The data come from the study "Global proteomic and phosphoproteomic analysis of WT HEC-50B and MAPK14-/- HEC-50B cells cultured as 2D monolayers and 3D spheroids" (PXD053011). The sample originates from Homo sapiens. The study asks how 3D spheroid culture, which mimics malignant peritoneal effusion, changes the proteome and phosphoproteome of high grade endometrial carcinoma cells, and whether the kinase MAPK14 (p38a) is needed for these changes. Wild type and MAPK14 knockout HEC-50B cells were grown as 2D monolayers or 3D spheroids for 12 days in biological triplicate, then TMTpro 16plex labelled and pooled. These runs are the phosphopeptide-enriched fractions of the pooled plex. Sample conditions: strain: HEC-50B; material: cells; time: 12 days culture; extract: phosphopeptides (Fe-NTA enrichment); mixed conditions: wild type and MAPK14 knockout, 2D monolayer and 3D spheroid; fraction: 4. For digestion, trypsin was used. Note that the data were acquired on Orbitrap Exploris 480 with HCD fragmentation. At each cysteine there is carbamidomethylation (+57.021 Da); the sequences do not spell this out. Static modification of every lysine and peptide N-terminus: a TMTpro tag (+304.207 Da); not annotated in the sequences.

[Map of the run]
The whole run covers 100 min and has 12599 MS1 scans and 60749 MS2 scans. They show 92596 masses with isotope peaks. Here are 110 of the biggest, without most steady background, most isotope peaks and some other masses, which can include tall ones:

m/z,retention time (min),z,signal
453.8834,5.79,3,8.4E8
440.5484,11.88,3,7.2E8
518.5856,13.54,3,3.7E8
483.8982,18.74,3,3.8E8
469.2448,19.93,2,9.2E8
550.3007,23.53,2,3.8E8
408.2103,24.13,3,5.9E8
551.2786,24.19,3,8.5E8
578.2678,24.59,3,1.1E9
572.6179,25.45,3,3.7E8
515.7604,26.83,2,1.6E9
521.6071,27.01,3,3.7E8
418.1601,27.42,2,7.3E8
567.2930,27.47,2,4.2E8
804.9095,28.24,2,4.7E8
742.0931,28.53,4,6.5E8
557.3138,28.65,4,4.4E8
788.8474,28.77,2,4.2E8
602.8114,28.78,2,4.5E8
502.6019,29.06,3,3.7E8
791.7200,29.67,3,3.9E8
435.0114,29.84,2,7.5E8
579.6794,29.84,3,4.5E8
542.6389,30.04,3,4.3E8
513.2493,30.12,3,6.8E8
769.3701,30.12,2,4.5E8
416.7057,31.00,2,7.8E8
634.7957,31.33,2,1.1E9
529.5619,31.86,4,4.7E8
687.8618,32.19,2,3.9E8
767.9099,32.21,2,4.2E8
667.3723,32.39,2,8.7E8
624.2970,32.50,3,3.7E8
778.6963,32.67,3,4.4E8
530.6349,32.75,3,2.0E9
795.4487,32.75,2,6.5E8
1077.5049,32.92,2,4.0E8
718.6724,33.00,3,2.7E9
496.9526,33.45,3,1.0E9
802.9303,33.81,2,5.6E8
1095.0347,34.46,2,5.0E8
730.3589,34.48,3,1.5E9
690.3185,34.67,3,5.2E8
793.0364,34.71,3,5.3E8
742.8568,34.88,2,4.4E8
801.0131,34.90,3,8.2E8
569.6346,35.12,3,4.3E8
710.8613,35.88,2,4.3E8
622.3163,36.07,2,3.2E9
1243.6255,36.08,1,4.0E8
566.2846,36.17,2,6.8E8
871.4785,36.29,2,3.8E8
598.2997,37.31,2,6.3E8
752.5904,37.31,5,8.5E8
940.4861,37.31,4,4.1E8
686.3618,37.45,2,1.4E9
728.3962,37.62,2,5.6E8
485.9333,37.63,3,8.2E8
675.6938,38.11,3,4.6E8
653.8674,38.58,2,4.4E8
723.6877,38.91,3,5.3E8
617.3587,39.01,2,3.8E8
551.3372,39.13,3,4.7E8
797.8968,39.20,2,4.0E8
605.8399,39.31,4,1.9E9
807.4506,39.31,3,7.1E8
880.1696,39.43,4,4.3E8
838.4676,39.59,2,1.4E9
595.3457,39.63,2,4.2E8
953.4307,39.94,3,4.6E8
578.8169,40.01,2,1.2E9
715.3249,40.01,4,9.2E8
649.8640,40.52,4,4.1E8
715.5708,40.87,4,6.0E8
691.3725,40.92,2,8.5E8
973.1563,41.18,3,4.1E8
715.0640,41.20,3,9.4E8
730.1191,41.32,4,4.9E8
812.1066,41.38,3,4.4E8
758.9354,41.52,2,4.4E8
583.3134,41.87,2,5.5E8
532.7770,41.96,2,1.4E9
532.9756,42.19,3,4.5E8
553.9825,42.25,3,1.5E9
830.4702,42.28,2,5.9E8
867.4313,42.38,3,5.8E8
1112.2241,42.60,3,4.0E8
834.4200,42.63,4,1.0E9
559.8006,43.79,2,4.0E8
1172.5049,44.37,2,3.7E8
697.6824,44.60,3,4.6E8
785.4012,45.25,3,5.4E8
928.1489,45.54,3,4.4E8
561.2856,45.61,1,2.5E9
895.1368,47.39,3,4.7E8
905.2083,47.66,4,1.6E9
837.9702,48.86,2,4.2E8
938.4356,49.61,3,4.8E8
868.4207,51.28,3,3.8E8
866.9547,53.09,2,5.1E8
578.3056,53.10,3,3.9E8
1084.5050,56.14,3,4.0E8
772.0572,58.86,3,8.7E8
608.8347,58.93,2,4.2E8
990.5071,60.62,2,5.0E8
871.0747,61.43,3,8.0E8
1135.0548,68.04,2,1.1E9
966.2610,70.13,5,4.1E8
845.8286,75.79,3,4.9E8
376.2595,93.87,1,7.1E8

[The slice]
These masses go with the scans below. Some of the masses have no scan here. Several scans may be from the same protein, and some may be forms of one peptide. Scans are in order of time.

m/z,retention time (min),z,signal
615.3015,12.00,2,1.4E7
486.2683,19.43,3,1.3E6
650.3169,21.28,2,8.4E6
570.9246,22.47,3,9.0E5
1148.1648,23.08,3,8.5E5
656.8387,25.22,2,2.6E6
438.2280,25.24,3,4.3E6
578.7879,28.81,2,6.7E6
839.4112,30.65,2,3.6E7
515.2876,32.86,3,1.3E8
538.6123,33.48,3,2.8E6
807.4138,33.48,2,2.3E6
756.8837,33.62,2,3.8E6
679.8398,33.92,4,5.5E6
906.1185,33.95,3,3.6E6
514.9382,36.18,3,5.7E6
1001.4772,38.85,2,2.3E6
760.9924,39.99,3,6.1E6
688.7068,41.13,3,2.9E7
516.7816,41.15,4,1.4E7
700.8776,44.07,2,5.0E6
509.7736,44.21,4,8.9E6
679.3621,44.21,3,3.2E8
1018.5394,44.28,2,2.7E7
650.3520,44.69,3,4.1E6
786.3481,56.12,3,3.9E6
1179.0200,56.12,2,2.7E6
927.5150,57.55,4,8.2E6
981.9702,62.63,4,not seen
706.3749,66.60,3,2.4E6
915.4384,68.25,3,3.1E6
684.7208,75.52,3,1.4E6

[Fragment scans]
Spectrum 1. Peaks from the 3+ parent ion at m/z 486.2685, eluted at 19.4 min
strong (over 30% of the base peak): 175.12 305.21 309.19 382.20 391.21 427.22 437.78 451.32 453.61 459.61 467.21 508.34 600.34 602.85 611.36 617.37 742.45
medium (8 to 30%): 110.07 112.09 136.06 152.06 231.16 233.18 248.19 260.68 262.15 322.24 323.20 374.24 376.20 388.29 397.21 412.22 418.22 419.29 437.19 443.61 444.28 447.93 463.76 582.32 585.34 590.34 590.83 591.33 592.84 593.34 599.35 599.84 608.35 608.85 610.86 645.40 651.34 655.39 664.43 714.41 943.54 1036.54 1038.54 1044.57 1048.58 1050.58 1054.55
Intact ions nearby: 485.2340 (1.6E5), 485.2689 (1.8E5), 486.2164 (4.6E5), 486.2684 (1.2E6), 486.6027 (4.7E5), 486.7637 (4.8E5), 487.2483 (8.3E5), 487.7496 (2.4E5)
Marked peaks:
y1+ +K: 451.32
y2+ +G: 508.34
y3+ +H: 645.40
y3++: 323.20
y4+ +P: 742.45
b1++ +R: 231.16
b3-H3PO4+: 617.37
b3-H3PO4++: 309.19
precursor-H3PO4+++: 453.61
imm H: 110.07
imm R-NH3: 112.09
intact tag: 305.21
Call: RSS[+79.9663]PHGK, good, 90% or RS[+79.9663]SPHGK, speculative, 10%
Localization is not certain.
From: Crk-like protein (CRKL, P46109)

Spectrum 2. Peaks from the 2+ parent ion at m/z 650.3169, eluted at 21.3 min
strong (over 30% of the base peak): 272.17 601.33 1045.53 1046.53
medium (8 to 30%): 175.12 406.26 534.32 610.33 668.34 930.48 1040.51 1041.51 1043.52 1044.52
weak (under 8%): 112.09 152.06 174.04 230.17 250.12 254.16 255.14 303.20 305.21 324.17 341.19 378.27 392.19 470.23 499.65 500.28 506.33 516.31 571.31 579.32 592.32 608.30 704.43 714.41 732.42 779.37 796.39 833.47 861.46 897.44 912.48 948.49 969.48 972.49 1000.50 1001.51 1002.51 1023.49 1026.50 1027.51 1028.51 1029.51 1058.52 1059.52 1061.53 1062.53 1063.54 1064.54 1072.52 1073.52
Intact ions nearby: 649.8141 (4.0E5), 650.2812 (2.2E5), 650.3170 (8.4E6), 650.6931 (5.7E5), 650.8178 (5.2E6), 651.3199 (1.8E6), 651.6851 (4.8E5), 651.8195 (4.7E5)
Marked peaks:
y1+ +R: 175.12
y2+ +P: 272.17
b1+ +T: 406.26
b2+ +Q: 534.32
b4+ +PT: 732.42
b5+ +E: 861.46
y2-H2O+: 254.16
y2-NH3+: 255.14
y3-H3PO4+: 341.19
y4-H3PO4+: 470.23
y6-H3PO4+: 668.34
y7-H3PO4+: 796.39
b2-H2O+: 516.31
b4-H2O+: 714.41
b6-H3PO4+: 930.48
a1+: 378.27
a2+: 506.33
a4+: 704.43
a5+: 833.47
precursor-H3PO4++: 601.33
imm R-NH3: 112.09
intact tag: 305.21
Call: TQPTES[+79.9663]PR, firm, 99%
From: Inactive serine/threonine-protein kinase TEX14 (TEX14, Q8IWB6)

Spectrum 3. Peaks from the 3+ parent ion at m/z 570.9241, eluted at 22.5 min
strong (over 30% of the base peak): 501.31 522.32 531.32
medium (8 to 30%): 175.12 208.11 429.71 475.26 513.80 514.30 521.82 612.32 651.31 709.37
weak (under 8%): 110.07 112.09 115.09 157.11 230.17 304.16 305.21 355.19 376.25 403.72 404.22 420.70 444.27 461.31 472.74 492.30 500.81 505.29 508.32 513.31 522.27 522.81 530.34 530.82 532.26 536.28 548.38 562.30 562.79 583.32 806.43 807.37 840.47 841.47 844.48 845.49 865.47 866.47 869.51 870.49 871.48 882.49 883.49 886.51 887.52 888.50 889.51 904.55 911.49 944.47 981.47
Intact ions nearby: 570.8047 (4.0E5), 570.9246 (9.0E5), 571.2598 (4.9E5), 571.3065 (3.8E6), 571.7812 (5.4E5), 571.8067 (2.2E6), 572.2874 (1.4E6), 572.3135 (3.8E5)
Marked peaks:
y1+ +R: 175.12
y3+ +TQ: 404.22
y4+ +A: 475.26
y5+ +H: 612.32
y6+ +P: 709.37
y6++: 355.19
y7+ +P: 806.43
y7++: 403.72
b1+ +A: 376.25
b2+ +C: 536.28
b3+ +D: 651.31
y1-H2O+: 157.11
b5-H3PO4+: 807.37
imm H: 110.07
imm R-NH3: 112.09
intact tag: 305.21
Call: ACDSS[+79.9663]PPHATQR, fair, 75% or ACDS[+79.9663]SPPHATQR, speculative, 20%
Localization is not certain.
From: Inactive serine/threonine-protein kinase TEX14 (TEX14, Q8IWB6)

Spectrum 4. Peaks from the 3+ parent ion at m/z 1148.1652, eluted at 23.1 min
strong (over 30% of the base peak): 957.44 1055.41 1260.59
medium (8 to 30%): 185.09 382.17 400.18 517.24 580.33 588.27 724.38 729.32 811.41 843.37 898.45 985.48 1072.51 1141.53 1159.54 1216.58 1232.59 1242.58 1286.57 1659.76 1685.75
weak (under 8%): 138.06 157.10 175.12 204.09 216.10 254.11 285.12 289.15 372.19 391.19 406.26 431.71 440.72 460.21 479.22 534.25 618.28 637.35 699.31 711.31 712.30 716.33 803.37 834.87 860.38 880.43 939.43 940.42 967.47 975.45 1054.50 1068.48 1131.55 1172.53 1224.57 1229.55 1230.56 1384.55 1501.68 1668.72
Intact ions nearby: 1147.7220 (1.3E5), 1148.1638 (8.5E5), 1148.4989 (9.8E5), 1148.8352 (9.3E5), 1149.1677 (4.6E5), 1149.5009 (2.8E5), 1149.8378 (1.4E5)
Marked peaks:
y1+ +R: 175.12
y3+ +SE: 391.19
y10+: 1055.41
y14+: 1384.55
b1+ +T: 406.26
b3+ +SS: 580.33
b4+ +G: 637.35
b5+ +S: 724.38
b6+ +S: 811.41
b7+ +S: 898.45
b8+ +S: 985.48
b9+ +S: 1072.51
b10+ +S: 1159.54
b11+ +T: 1260.59
b15+: 1659.76
y4-H3PO4+: 460.21
y5-H3PO4+: 517.24
y6-H3PO4+: 588.27
y7-H3PO4+: 716.33
y8-H3PO4+: 803.37
y9-H3PO4+: 860.38
y10-H3PO4+: 957.44
y10-H3PO4++: 479.22
y12-H3PO4+: 1172.53
y13-H3PO4+: 1229.55
y14-H3PO4+: 1286.57
y18-H3PO4+: 1685.75
y18-H3PO4++: 843.37
b7-H2O+: 880.43
b8-H2O+: 967.47
b9-H2O+: 1054.50
b10-H2O+: 1141.53
b11-H2O+: 1242.58
a10+: 1131.55
a11+: 1232.59
int(PS-CO): 157.10
int(PS): 185.09
int(SQ): 216.10
int(PSSQ): 400.18
y13-H3PO4+ M+1: 1230.56
Call: TSSGSSSSSSTPSSQPSSQGGSQPGSQAGS[+79.9663]SER, good, 95% or TSSGSSSSSSTPSSQPSSQGGSQPGSQAGSS[+79.9663]ER, speculative, 5%
Localization is not certain.
From: TRAF2 and NCK-interacting protein kinase (TNIK, Q9UKE5)

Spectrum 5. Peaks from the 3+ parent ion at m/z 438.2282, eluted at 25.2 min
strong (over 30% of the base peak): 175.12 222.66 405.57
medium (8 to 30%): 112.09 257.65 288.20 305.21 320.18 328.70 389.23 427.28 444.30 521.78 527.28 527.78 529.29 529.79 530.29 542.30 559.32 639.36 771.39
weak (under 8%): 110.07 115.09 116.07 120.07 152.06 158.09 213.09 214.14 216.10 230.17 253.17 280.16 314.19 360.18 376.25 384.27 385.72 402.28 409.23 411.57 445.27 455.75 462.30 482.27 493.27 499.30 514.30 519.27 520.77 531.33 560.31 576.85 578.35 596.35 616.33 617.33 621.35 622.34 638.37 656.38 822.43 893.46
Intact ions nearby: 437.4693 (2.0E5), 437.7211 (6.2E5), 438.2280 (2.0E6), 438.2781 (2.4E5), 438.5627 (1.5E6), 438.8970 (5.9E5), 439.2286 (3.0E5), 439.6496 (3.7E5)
Marked peaks:
y1+ +R: 175.12
y3+ +LR: 444.30
y3++: 222.66
y5+ +PD: 656.38
y5++: 328.70
y6++ +N: 385.72
b1+ +A: 376.25
y1-NH3+: 158.09
y2-NH3+: 314.19
y3-NH3+: 427.28
y3-NH3++: 214.14
y4-NH3+: 542.30
y5-H2O+: 638.37
y5-NH3+: 639.36
y5-NH3++: 320.18
b2-H3PO4+: 445.27
b3-H3PO4+: 559.32
b5-H3PO4+: 771.39
precursor-H3PO4+++: 405.57
int(PD): 213.09
int(PDLR): 482.27
imm R-NH3: 112.09
intact tag: 305.21
Call: AS[+79.9663]NPDLRR, firm, 99%
From: TRAF2 and NCK-interacting protein kinase (TNIK, Q9UKE5) (or a close relative)

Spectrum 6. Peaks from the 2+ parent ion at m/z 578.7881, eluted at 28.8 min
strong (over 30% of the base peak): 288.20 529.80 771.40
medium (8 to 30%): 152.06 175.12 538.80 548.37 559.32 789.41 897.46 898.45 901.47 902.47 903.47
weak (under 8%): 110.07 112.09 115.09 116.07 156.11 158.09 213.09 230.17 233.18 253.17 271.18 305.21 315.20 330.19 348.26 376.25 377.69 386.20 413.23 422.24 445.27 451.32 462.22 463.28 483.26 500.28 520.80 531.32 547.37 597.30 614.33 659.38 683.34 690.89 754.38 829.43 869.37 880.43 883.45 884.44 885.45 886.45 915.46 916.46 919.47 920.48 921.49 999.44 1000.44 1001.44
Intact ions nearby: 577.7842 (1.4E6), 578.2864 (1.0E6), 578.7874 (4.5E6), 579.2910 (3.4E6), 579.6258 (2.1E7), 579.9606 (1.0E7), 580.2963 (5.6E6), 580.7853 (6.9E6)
Against scan 5, this peptide measures about 156.10 Da lighter. The peaks in common include that scan's b1+ and y1+. Moved by the same mass: scan 5's y3+ to 288.20 (y2+ here), y5+ to 500.28 (y4+ here).
Marked peaks:
y1+ +R: 175.12
y2+ +L: 288.20
y4+ +PD: 500.28
y5+ +N: 614.33
b1+ +A: 376.25
b5+: 869.37
y1-NH3+: 158.09
y2-NH3+: 271.18
y3-NH3+: 386.20
y4-NH3+: 483.26
y5-NH3+: 597.30
y6-H3PO4+: 683.34
b2-H3PO4+: 445.27
b3-H3PO4+: 559.32
b5-H3PO4+: 771.40
a1+: 348.26
precursor-H3PO4++: 529.80
int(PD): 213.09
imm R-NH3: 112.09
intact tag: 305.21
Call: AS[+79.9663]NPDLR, firm, 99%
From: TRAF2 and NCK-interacting protein kinase (TNIK, Q9UKE5) (or a close relative)

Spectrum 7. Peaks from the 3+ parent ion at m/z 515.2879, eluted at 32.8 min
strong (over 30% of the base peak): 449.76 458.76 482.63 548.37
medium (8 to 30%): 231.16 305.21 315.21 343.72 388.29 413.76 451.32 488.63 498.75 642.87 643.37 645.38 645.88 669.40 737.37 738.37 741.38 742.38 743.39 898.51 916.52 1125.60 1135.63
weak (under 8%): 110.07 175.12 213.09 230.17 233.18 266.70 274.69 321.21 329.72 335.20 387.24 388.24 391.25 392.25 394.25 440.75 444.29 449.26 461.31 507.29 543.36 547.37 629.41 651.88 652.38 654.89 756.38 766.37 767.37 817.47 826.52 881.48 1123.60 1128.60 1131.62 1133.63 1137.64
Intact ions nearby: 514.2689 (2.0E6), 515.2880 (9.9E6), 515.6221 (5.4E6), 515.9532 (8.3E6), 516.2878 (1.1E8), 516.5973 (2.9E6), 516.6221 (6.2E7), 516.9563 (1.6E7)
Marked peaks:
y1+ +K: 451.32
y2+ +P: 548.37
y2++: 274.69
b6++: 498.75
b3-H2O+: 645.38
intact tag: 305.21
Call: MRASMDPK, tentative, 60% or RMASMDPK, speculative, 25%
Two adjacent residues could be the other way round.
From: Deoxynucleotidyltransferase terminal-interacting protein 2 (DNTTIP2, Q5QJE6), if the peptide is right

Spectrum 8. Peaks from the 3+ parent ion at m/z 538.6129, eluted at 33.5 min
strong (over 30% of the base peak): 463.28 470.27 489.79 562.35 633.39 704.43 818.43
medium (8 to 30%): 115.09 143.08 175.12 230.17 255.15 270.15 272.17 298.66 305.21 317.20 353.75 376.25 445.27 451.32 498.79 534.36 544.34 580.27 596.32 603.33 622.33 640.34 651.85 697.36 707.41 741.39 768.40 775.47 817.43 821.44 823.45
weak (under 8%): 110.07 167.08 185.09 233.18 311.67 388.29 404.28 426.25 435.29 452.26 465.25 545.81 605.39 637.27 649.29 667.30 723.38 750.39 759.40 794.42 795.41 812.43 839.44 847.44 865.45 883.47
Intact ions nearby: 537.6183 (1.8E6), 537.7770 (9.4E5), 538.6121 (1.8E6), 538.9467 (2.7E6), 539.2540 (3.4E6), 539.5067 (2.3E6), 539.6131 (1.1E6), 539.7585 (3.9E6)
Marked peaks:
y1+ +R: 175.12
y2+ +P: 272.17
y4+ +PT: 470.27
y5+ +S[+79.9663]: 637.27
b1+ +A: 376.25
b2+ +S: 463.28
b3+ +V: 562.35
b4+ +A: 633.39
b5+ +A: 704.43
b6+ +A: 775.47
y2-NH3+: 255.15
y4-H2O+: 452.26
y5-H3PO4++: 270.15
y6-H3PO4+: 640.34
y7-H3PO4+: 741.39
y8-H3PO4+: 812.43
y9-H3PO4+: 883.47
b2-H2O+: 445.27
b3-H2O+: 544.34
a2+: 435.29
a3+: 534.36
a4+: 605.39
int(AA-CO): 115.09
int(AA): 143.08
intact tag: 305.21
Call: ASVAAATTS[+79.9663]PTPR, firm, 98%
From: Zinc finger protein 652 (ZNF652, Q9Y2D9)

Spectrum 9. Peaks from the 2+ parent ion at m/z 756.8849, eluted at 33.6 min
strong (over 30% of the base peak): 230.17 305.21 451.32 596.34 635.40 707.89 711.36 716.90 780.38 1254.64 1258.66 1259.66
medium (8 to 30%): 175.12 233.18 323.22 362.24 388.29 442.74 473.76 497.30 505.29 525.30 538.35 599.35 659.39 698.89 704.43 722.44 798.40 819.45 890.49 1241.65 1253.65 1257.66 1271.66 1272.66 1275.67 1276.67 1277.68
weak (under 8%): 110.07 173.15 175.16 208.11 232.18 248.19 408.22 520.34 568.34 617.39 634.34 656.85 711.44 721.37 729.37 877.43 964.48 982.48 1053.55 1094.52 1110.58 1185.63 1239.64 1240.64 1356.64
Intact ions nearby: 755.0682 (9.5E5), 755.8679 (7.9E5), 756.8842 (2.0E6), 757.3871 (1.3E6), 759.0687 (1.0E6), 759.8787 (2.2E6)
Marked peaks:
y1+ +K: 451.32
y2+ +S: 538.35
y3+ +P: 635.40
b1+ +G: 362.24
b2+ +Y: 525.30
b3+ +A: 596.34
b4+ +D: 711.36
y2-H2O+: 520.34
y3-H2O+: 617.39
y4-H3PO4+: 704.43
y5-H3PO4+: 819.45
y6-H3PO4+: 890.49
y7-H3PO4+: 1053.55
b5-H3PO4+: 780.38
b6-H3PO4+: 877.43
b7-H3PO4+: 964.48
a2+: 497.30
a3+: 568.34
precursor-H3PO4++: 707.89
intact tag: 305.21
Call: GYADS[+79.9663]PSK, firm, 98%
From: Adenylyl cyclase-associated protein 1 (CAP1, Q01518)

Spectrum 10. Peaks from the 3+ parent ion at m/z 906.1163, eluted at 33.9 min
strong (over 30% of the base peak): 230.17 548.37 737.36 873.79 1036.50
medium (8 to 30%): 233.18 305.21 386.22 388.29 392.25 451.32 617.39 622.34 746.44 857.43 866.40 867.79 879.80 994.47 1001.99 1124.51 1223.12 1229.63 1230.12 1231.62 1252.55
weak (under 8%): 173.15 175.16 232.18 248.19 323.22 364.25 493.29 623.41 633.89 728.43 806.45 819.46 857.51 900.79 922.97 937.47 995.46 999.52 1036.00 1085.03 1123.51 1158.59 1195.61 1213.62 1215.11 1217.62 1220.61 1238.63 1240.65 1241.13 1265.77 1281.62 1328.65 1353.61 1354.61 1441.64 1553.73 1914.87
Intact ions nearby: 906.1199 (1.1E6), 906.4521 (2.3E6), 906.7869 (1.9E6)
Marked peaks:
y1+ +K: 451.32
y2+ +P: 548.37
b1+ +S: 392.25
b2+ +T: 493.29
b3+ +E: 622.34
b4+ +D: 737.36
b5+ +E: 866.40
b6+ +Q: 994.47
b7+ +E: 1123.51
b8+ +E: 1252.55
b9+ +T: 1353.61
y3-H3PO4+: 617.39
y4-H3PO4+: 746.44
y6-H3PO4+: 1265.77
b13-H3PO4++: 1036.00
b14-H2O++: 1124.51
a1+: 364.25
intact tag: 305.21
b9+ M+1: 1354.61
Call: STEDEQEETSKES[+79.9663]PK, firm, 98%
From: Inactive serine/threonine-protein kinase TEX14 (TEX14, Q8IWB6)

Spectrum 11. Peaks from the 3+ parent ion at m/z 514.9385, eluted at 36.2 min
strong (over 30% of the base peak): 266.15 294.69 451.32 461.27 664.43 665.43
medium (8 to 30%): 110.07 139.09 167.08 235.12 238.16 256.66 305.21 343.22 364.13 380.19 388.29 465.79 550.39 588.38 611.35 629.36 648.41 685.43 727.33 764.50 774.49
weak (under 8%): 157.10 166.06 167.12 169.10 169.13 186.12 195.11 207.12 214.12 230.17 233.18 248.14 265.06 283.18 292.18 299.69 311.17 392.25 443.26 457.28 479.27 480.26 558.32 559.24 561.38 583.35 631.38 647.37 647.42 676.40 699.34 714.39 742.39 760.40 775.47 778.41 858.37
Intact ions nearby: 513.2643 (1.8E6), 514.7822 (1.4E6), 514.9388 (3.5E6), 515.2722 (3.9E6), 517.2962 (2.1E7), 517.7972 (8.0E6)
Marked peaks:
y1+ +K: 451.32
y2+ +H: 588.38
y2++: 294.69
y3+ +P: 685.43
y3++: 343.22
b1+ +S: 392.25
b2+ +S[+79.9663]: 559.24
b4+ +PA: 727.33
b5+ +M: 858.37
b2-H3PO4+: 461.27
b3-H3PO4+: 558.32
b4-H3PO4+: 629.36
b5-H3PO4+: 760.40
a4+: 699.34
imm H: 110.07
intact tag: 305.21
Call: SS[+79.9663]PAMPHK, firm, 98%
From: TRAF2 and NCK-interacting protein kinase (TNIK, Q9UKE5)

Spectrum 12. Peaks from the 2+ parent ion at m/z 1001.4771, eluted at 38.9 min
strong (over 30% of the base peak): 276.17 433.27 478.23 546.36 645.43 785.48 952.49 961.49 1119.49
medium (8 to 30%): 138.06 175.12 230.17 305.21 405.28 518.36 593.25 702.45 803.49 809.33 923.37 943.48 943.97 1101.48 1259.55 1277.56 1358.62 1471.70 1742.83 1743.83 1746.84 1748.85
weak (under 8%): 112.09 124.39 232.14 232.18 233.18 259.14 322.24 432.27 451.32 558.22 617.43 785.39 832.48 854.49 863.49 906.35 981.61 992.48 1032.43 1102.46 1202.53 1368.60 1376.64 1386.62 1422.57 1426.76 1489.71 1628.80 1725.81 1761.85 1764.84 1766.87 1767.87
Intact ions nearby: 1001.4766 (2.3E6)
Marked peaks:
y1+ +R: 175.12
y2+ +T: 276.17
y4+ +SD: 478.23
y5+ +D: 593.25
y7+ +SE: 809.33
y8+ +N: 923.37
y10+ +PV: 1119.49
b1+ +Q: 433.27
b2+ +I: 546.36
b3+ +V: 645.43
b4+ +G: 702.45
y2-NH3+: 259.14
y8-NH3+: 906.35
y10-H2O+: 1101.48
y10-NH3+: 1102.46
y11-H3PO4+: 1202.53
y12-H3PO4+: 1259.55
y13-H3PO4+: 1358.62
y14-H3PO4+: 1471.70
b5-H3PO4+: 785.48
b7-H3PO4+: 981.61
b11-H3PO4+: 1426.76
b13-H3PO4+: 1628.80
a1+: 405.28
a2+: 518.36
a3+: 617.43
precursor-H3PO4++: 952.49
precursor-H2O++: 992.48
imm R-NH3: 112.09
intact tag: 305.21
Call: QIVGT[+79.9663]PVNSEDSDTR, firm, 99%
From: Deoxynucleotidyltransferase terminal-interacting protein 2 (DNTTIP2, Q5QJE6)

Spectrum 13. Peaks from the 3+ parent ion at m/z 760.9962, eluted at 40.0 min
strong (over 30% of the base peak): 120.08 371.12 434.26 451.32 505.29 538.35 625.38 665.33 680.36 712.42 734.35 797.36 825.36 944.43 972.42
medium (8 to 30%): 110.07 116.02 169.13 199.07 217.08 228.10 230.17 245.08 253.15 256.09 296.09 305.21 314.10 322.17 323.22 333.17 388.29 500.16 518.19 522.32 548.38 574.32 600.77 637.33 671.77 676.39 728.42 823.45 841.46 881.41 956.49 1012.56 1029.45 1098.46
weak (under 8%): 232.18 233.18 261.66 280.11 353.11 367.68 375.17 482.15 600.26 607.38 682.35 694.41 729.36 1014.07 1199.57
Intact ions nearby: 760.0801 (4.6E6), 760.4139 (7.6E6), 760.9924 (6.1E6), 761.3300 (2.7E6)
Marked peaks:
y1+ +K: 451.32
y2+ +S: 538.35
y3+ +S: 625.38
y4+ +S: 712.42
y5+ +E: 841.46
y6+ +D: 956.49
b1+ +E: 434.26
b2+ +A: 505.29
b3+ +C: 665.33
b4+ +C: 825.36
b5+ +F: 972.42
b6+ +G: 1029.45
y3-H2O+: 607.38
y4-H2O+: 694.41
y5-H2O+: 823.45
b7-H3PO4+: 1098.46
a3+: 637.33
a4+: 797.36
a5+: 944.43
int(ES-H2O): 199.07
int(ES): 217.08
int(ED): 245.08
imm F: 120.08
intact tag: 305.21
Call: EACCFGS[+79.9663]EDESSSK, firm, 99%
From: Inactive serine/threonine-protein kinase TEX14 (TEX14, Q8IWB6)

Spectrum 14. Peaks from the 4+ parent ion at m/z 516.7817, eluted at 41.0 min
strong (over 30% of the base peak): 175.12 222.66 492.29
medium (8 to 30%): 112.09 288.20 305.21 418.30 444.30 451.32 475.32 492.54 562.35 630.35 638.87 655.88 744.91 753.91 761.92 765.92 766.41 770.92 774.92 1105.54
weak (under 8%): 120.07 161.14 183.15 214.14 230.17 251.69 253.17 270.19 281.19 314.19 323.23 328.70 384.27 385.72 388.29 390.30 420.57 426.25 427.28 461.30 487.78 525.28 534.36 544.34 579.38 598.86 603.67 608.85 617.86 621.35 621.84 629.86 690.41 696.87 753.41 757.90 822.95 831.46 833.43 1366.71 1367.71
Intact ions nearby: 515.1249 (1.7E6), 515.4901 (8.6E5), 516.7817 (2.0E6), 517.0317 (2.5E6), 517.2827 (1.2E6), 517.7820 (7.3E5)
Compared with scan 5, this peptide measures about 751.43 Da heavier. Recurring here: scan 5's y1+, y3+, y3++, y5++ and y6++.
Marked peaks:
y1+ +R: 175.12
y3+ +LR: 444.30
y3++: 222.66
y5++ +PD: 328.70
y6++ +N: 385.72
b1+ +L: 418.30
b2+ +G: 475.32
b3+ +S: 562.35
b4+ +Q: 690.41
y2-NH3+: 314.19
y3-NH3+: 427.28
y3-NH3++: 214.14
y11-H3PO4++: 638.87
y14-H3PO4++: 774.92
b3-H2O+: 544.34
b9-H3PO4++: 598.86
b10-H3PO4++: 655.88
b12-H3PO4++: 761.92
a1+: 390.30
a3+: 534.36
precursor-H3PO4++++: 492.29
int(IR): 270.19
imm R-NH3: 112.09
intact tag: 305.21
precursor-H3PO4++++ M+1: 492.54
Call: LGSQPIRAS[+79.9663]NPDLRR, firm, 99%
From: TRAF2 and NCK-interacting protein kinase (TNIK, Q9UKE5)

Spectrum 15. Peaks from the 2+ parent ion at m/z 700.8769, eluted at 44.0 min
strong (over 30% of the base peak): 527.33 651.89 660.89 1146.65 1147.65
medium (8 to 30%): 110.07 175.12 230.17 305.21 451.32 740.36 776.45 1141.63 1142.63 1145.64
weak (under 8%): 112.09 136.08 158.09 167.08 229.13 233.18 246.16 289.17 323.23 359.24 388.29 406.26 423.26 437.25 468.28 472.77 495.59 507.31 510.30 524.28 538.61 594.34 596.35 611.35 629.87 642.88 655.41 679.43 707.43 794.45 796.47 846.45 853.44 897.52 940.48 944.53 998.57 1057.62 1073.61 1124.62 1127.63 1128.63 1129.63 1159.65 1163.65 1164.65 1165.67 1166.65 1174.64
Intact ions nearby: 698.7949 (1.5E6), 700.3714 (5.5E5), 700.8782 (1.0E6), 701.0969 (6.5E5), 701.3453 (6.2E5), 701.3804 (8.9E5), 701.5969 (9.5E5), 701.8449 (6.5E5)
Marked peaks:
y1+ +R: 175.12
y2+ +A: 246.16
y3+ +L: 359.24
y5+ +PA: 527.33
b1+ +T: 406.26
b2+ +T: 507.31
b3+ +S: 594.34
b4+ +I: 707.43
y1-NH3+: 158.09
y2-NH3+: 229.13
y5-NH3+: 510.30
y6-H3PO4+: 596.35
y8-H3PO4+: 796.47
y9-H3PO4+: 897.52
b5-H3PO4+: 776.45
b7-H3PO4+: 944.53
b8-H3PO4+: 1057.62
a4+: 679.43
precursor-H3PO4++: 651.89
imm R-NH3: 112.09
intact tag: 305.21
Call: TTSIS[+79.9663]PALAR, firm, 99%
From: TRAF2 and NCK-interacting protein kinase (TNIK, Q9UKE5)

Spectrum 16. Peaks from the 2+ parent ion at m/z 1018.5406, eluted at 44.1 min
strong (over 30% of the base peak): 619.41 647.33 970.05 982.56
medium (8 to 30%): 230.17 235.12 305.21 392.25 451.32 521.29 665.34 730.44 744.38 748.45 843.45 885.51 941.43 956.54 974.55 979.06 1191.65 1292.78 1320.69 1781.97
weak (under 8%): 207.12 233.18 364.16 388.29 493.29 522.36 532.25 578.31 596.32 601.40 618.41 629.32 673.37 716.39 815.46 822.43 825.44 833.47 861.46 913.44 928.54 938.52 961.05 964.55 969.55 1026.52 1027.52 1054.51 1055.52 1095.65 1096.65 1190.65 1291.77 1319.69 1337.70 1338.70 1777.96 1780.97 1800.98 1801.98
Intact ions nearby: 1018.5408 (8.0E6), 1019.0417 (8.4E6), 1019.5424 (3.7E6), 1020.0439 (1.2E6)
Marked peaks:
y1+ +K: 451.32
y2+ +A: 522.36
y3+ +P: 619.41
y4+ +E: 748.45
y5+ +H: 885.51
y6+ +P: 982.56
y7+ +L: 1095.65
y9+ +PV: 1291.77
b1+ +S: 392.25
b2+ +E: 521.29
b3+ +G: 578.31
b6+ +S[+79.9663]PV: 941.43
b7+ +L: 1054.51
y3-H2O+: 601.40
y4-H2O+: 730.44
y6-H2O+: 964.55
b4-H3PO4+: 647.33
b5-H3PO4+: 744.38
b6-H3PO4+: 843.45
b7-H3PO4+: 956.54
b9-H3PO4+: 1190.65
b10-H3PO4+: 1319.69
a2+: 493.29
a6+: 913.44
a7+: 1026.52
precursor-H3PO4++: 969.55
int(PH-CO): 207.12
int(PH): 235.12
int(PHE): 364.16
int(PHEPA): 532.25
int(PVLPHE): 673.37
intact tag: 305.21
a7+ M+1: 1027.52
b7+ M+1: 1055.52
y7+ M+1: 1096.65
b9-H3PO4+ M+1: 1191.65
Call: SEGS[+79.9663]PVLPHEPAK, firm, 99%
From: TRAF2 and NCK-interacting protein kinase (TNIK, Q9UKE5)

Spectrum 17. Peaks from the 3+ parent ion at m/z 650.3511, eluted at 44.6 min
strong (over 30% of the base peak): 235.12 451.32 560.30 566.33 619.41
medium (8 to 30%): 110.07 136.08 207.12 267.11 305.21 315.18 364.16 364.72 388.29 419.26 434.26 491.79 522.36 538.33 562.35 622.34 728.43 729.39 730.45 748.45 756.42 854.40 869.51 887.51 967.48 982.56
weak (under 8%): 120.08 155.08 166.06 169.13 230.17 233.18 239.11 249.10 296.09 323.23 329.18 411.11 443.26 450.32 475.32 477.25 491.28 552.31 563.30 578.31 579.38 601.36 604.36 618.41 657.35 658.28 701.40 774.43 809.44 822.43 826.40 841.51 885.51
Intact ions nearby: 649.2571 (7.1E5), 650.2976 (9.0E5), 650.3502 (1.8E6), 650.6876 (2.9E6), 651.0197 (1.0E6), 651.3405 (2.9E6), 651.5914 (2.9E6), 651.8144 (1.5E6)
Relative to scan 16, the neutral mass is about 87.04 Da lighter. The peaks in common include scan 16's y1+, y2+, y3+, y4+, y5+ and y6+. Moved by the same mass: scan 16's b2+ to 434.26 (b1+ here), b3+ to 491.28 (b2+ here), b6+ to 854.40 (b5+ here), b7+ to 967.48 (b6+ here).
Marked peaks:
y1+ +K: 451.32
y2+ +A: 522.36
y3+ +P: 619.41
y4+ +E: 748.45
y5+ +H: 885.51
y5++: 443.26
y6+ +P: 982.56
y6++: 491.79
b1+ +E: 434.26
b2+ +G: 491.28
b3+ +S[+79.9663]: 658.28
b5+ +PV: 854.40
b6+ +L: 967.48
y4-H2O+: 730.45
b3-H3PO4+: 560.30
b4-H3PO4+: 657.35
b5-H3PO4+: 756.42
b6-H3PO4+: 869.51
b8-H3PO4++: 552.31
a5+: 826.40
int(PH-CO): 207.12
int(PH): 235.12
int(HE-CO): 239.11
int(HE-H2O): 249.10
int(HE): 267.11
int(PHE): 364.16
int(LPHE): 477.25
imm H: 110.07
intact tag: 305.21
Call: EGS[+79.9663]PVLPHEPAK, firm, 99%
From: TRAF2 and NCK-interacting protein kinase (TNIK, Q9UKE5)

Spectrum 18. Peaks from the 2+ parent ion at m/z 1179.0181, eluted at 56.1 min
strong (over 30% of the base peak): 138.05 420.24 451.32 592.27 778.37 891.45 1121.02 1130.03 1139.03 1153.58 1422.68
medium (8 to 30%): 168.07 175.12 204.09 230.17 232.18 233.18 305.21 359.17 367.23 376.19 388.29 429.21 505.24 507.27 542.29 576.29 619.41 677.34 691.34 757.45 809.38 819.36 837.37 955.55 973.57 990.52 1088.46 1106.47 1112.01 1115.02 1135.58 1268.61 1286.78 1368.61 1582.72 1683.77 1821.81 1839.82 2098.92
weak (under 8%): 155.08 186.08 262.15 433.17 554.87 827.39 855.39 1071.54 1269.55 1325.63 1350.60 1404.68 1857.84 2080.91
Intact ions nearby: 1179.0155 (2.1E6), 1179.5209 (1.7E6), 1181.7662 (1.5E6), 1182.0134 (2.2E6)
Marked peaks:
y1+ +R: 175.12
y2+ +S: 262.15
y3+ +N: 376.19
y4+ +E: 505.24
y5+ +S: 592.27
y6+ +V: 691.34
y7+ +S: 778.37
y8+ +L: 891.45
y9+ +V: 990.52
y10+ +Y: 1153.58
y11+ +D: 1268.61
y12+ +G: 1325.63
y13+ +P: 1422.68
y14+ +C: 1582.72
y15+ +T: 1683.77
b1+ +D: 420.24
b2+ +S: 507.27
y3-NH3+: 359.17
y10-H2O+: 1135.58
y13-H2O+: 1404.68
y17-H3PO4+: 1839.82
b3-H3PO4+: 576.29
b4-H3PO4+: 677.34
b5-H3PO4+: 837.37
b8-H3PO4+: 1106.47
b9-H3PO4+: 1269.55
b10-H3PO4+: 1368.61
precursor-H3PO4++: 1130.03
int(PG): 155.08
int(PGDY): 433.17
intact tag: 305.21
Call: DSS[+79.9663]TCPGDYVLSVSENSR, good, 85% or DSST[+79.9663]CPGDYVLSVSENSR, speculative, 10%
Localization is not certain.
From: Crk-like protein (CRKL, P46109)

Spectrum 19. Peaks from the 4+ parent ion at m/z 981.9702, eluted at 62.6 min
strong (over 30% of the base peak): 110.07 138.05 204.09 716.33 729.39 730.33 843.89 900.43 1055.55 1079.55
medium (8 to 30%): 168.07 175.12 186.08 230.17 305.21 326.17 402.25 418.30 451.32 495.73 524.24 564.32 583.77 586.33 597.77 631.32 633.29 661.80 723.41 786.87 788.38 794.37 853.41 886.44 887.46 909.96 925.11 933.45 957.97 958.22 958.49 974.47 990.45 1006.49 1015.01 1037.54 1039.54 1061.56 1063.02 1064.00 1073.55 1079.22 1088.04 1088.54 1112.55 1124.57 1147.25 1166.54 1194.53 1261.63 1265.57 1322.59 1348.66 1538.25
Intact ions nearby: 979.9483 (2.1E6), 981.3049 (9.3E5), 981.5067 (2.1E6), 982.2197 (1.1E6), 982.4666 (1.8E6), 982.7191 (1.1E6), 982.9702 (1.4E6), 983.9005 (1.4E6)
Marked peaks:
y1+ +R: 175.12
y4+ +GLG: 402.25
y7+ +PTE: 729.39
y9+ +GT: 887.46
y10+ +A: 958.49
y11+ +P: 1055.55
y20++: 1064.00
b3+ +SGH: 586.33
b5+ +SD: 788.38
y11-H2O+: 1037.54
y12-H3PO4+: 1124.57
y13-H3PO4+: 1261.63
y13-H3PO4++: 631.32
y14-H3PO4+: 1348.66
y20-H3PO4++: 1015.01
int(LPD): 326.17
imm H: 110.07
intact tag: 305.21
Call: SGHSDSNGFAGHINLPDLVQQSHS[+79.9663]PAGTPTEGLGR, good, 90%
From: TRAF2 and NCK-interacting protein kinase (TNIK, Q9UKE5)

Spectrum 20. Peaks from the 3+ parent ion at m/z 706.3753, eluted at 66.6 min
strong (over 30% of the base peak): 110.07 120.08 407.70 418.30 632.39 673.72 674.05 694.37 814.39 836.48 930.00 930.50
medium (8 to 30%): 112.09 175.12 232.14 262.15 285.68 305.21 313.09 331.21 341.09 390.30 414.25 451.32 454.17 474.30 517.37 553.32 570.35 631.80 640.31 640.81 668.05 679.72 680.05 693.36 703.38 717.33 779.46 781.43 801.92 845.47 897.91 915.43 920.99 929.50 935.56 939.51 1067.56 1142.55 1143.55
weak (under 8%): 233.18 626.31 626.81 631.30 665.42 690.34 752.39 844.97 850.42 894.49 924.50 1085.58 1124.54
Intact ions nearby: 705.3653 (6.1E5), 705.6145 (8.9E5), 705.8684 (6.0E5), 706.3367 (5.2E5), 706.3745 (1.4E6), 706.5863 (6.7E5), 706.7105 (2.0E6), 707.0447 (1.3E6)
Marked peaks:
y1+ +R: 175.12
y2+ +G: 232.14
y3+ +V: 331.21
b1+ +L: 418.30
b2+ +V: 517.37
b3+ +D: 632.39
b4+ +F: 779.46
b5+ +G: 836.48
b6+ +V: 935.56
y4-H3PO4+: 414.25
y5-H3PO4+: 570.35
y5-H3PO4++: 285.68
y13-H3PO4++: 694.37
b13-H3PO4++: 844.97
a1+: 390.30
precursor-H3PO4+++: 673.72
imm R-NH3: 112.09
imm F: 120.08
intact tag: 305.21
precursor-H3PO4+++ M+1: 674.05
b13-H3PO4++ M+1: 845.47
Call: LVDFGVSAQLDRT[+79.9663]VGR, firm, 99%
From: TRAF2 and NCK-interacting protein kinase (TNIK, Q9UKE5) (or a close relative)

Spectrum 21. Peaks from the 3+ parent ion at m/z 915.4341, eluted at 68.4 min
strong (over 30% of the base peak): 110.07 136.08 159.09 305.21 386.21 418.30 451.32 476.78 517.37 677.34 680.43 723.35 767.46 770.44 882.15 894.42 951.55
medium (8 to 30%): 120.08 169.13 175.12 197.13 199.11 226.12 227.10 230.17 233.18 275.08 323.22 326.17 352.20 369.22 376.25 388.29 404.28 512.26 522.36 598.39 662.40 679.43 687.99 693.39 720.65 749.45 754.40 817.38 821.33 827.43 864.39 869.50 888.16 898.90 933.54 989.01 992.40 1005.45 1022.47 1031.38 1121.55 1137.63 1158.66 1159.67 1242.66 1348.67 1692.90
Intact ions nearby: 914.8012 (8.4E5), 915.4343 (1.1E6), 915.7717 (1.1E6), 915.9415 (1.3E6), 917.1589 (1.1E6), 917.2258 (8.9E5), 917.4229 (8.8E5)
Marked peaks:
y1+ +R: 175.12
y3+ +PN: 386.21
y7+: 821.33
y9+ +GN: 992.40
b1+ +L: 418.30
b2+ +V: 517.37
b3+ +Y: 680.43
b4+ +S: 767.46
b6+ +PS: 951.55
b7+ +W: 1137.63
y5-H3PO4+: 512.26
y7-H3PO4+: 723.35
y9-H3PO4+: 894.42
y10-H3PO4+: 1022.47
y11-H3PO4+: 1121.55
y14-H3PO4+: 1348.67
b4-H2O+: 749.45
b6-H2O+: 933.54
int(CGG): 275.08
imm Y: 136.08
imm W: 159.09
intact tag: 305.21
Call: LVYSPSWCGGLVQGNPNGS[+79.9663]PNR selected as M+1, firm, 99%
From: Inactive serine/threonine-protein kinase TEX14 (TEX14, Q8IWB6)

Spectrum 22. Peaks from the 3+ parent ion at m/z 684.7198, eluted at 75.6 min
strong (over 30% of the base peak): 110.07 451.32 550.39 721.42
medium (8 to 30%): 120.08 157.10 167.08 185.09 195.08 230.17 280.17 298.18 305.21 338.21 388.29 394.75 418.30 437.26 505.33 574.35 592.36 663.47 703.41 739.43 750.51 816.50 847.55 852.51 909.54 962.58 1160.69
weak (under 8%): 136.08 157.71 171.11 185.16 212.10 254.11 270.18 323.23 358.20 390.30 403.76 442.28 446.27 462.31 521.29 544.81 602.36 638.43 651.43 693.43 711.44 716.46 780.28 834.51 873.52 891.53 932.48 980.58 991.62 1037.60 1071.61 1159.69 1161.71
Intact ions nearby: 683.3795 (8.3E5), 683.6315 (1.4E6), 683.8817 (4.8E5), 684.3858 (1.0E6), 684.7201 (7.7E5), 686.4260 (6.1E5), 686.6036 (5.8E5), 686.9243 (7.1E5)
Marked peaks:
y1+ +K: 451.32
y2+ +V: 550.39
y3+ +L: 663.47
y4+ +S: 750.51
y5+ +P: 847.55
b1+ +L: 418.30
b2+ +S: 505.33
b3+ +S: 592.36
b4+ +F: 739.43
b5+ +I: 852.51
b6+ +G: 909.54
b7+ +A: 980.58
b8+ +G: 1037.60
b3-H2O+: 574.35
b4-H2O+: 721.42
b5-H2O+: 834.51
b6-H2O+: 891.53
a1+: 390.30
a4+: 711.44
int(PS-CO): 157.10
int(PS-H2O): 167.08
int(IG): 171.11
int(PS): 185.09
int(PSL-H2O): 280.17
int(PSL): 298.18
imm F: 120.08
intact tag: 305.21
Call: LSSFIGAGS[+79.9663]PSLVK selected as M+1, firm, 99%
From: Inactive serine/threonine-protein kinase TEX14 (TEX14, Q8IWB6)

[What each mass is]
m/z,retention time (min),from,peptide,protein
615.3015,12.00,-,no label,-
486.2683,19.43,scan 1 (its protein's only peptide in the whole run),RSS[+79.9663]PHGK (site uncertain),CRKL (rests on one peptide)
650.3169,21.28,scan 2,TQPTES[+79.9663]PR,TEX14
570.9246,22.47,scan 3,ACDSS[+79.9663]PPHATQR (site uncertain),TEX14
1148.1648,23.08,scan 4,TSSGSSSSSSTPSSQPSSQGGSQPGSQAGS[+79.9663]SER (site uncertain),TNIK
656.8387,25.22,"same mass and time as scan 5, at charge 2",AS[+79.9663]NPDLRR,TNIK (or a close relative)
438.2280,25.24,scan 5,AS[+79.9663]NPDLRR,TNIK (or a close relative)
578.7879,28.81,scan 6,AS[+79.9663]NPDLR,TNIK (or a close relative)
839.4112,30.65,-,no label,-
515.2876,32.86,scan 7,MRASMDPK (uncertain),"DNTTIP2, if the peptide is right"
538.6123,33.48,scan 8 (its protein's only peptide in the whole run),ASVAAATTS[+79.9663]PTPR,ZNF652 (rests on one peptide)
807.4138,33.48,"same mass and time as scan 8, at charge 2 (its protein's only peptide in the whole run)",ASVAAATTS[+79.9663]PTPR,ZNF652 (rests on one peptide)
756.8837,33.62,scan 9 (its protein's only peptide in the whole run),GYADS[+79.9663]PSK,CAP1 (rests on one peptide)
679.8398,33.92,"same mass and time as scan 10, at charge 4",STEDEQEETSKES[+79.9663]PK,TEX14
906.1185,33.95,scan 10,STEDEQEETSKES[+79.9663]PK,TEX14
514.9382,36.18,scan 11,SS[+79.9663]PAMPHK,TNIK
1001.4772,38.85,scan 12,QIVGT[+79.9663]PVNSEDSDTR,DNTTIP2
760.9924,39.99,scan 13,EACCFGS[+79.9663]EDESSSK,TEX14
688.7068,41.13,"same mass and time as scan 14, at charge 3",LGSQPIRAS[+79.9663]NPDLRR,TNIK
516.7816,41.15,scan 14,LGSQPIRAS[+79.9663]NPDLRR,TNIK
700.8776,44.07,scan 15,TTSIS[+79.9663]PALAR,TNIK
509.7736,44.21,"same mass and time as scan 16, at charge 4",SEGS[+79.9663]PVLPHEPAK,TNIK
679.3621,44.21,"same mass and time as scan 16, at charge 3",SEGS[+79.9663]PVLPHEPAK,TNIK
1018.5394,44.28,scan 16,SEGS[+79.9663]PVLPHEPAK,TNIK
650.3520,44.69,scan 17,EGS[+79.9663]PVLPHEPAK,TNIK
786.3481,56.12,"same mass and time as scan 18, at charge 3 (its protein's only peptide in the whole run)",DSS[+79.9663]TCPGDYVLSVSENSR (site uncertain),CRKL (rests on one peptide)
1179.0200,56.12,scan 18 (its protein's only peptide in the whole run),DSS[+79.9663]TCPGDYVLSVSENSR (site uncertain),CRKL (rests on one peptide)
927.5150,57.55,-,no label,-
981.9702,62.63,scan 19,SGHSDSNGFAGHINLPDLVQQSHS[+79.9663]PAGTPTEGLGR,TNIK
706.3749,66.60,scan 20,LVDFGVSAQLDRT[+79.9663]VGR,TNIK (or a close relative)
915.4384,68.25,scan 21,LVYSPSWCGGLVQGNPNGS[+79.9663]PNR selected as M+1,TEX14
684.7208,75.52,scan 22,LSSFIGAGS[+79.9663]PSLVK selected as M+1,TEX14

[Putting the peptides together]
- Scans 1 and 18: 2 peptides of Crk-like protein (CRKL, P46109). These scans cover residues 40-57 and 183-189 of its 303 residues.
- Scans 2, 3, 10, 13, 21 and 22: 6 peptides of Inactive serine/threonine-protein kinase TEX14 (TEX14, Q8IWB6). These scans cover residues 172-193, 523-530, 676-689, 1153-1167 and 1288-1313 of its 1497 residues.
- Scans 4, 5, 6, 11, 14, 15, 16, 17, 19 and 20: 10 peptides of TRAF2 and NCK-interacting protein kinase (TNIK, Q9UKE5). These scans cover residues 169-184, 547-554, 676-685, 699-713, 725-757, 766-778 and 915-949 of its 1360 residues. 3 of the peptides could also come from a close relative.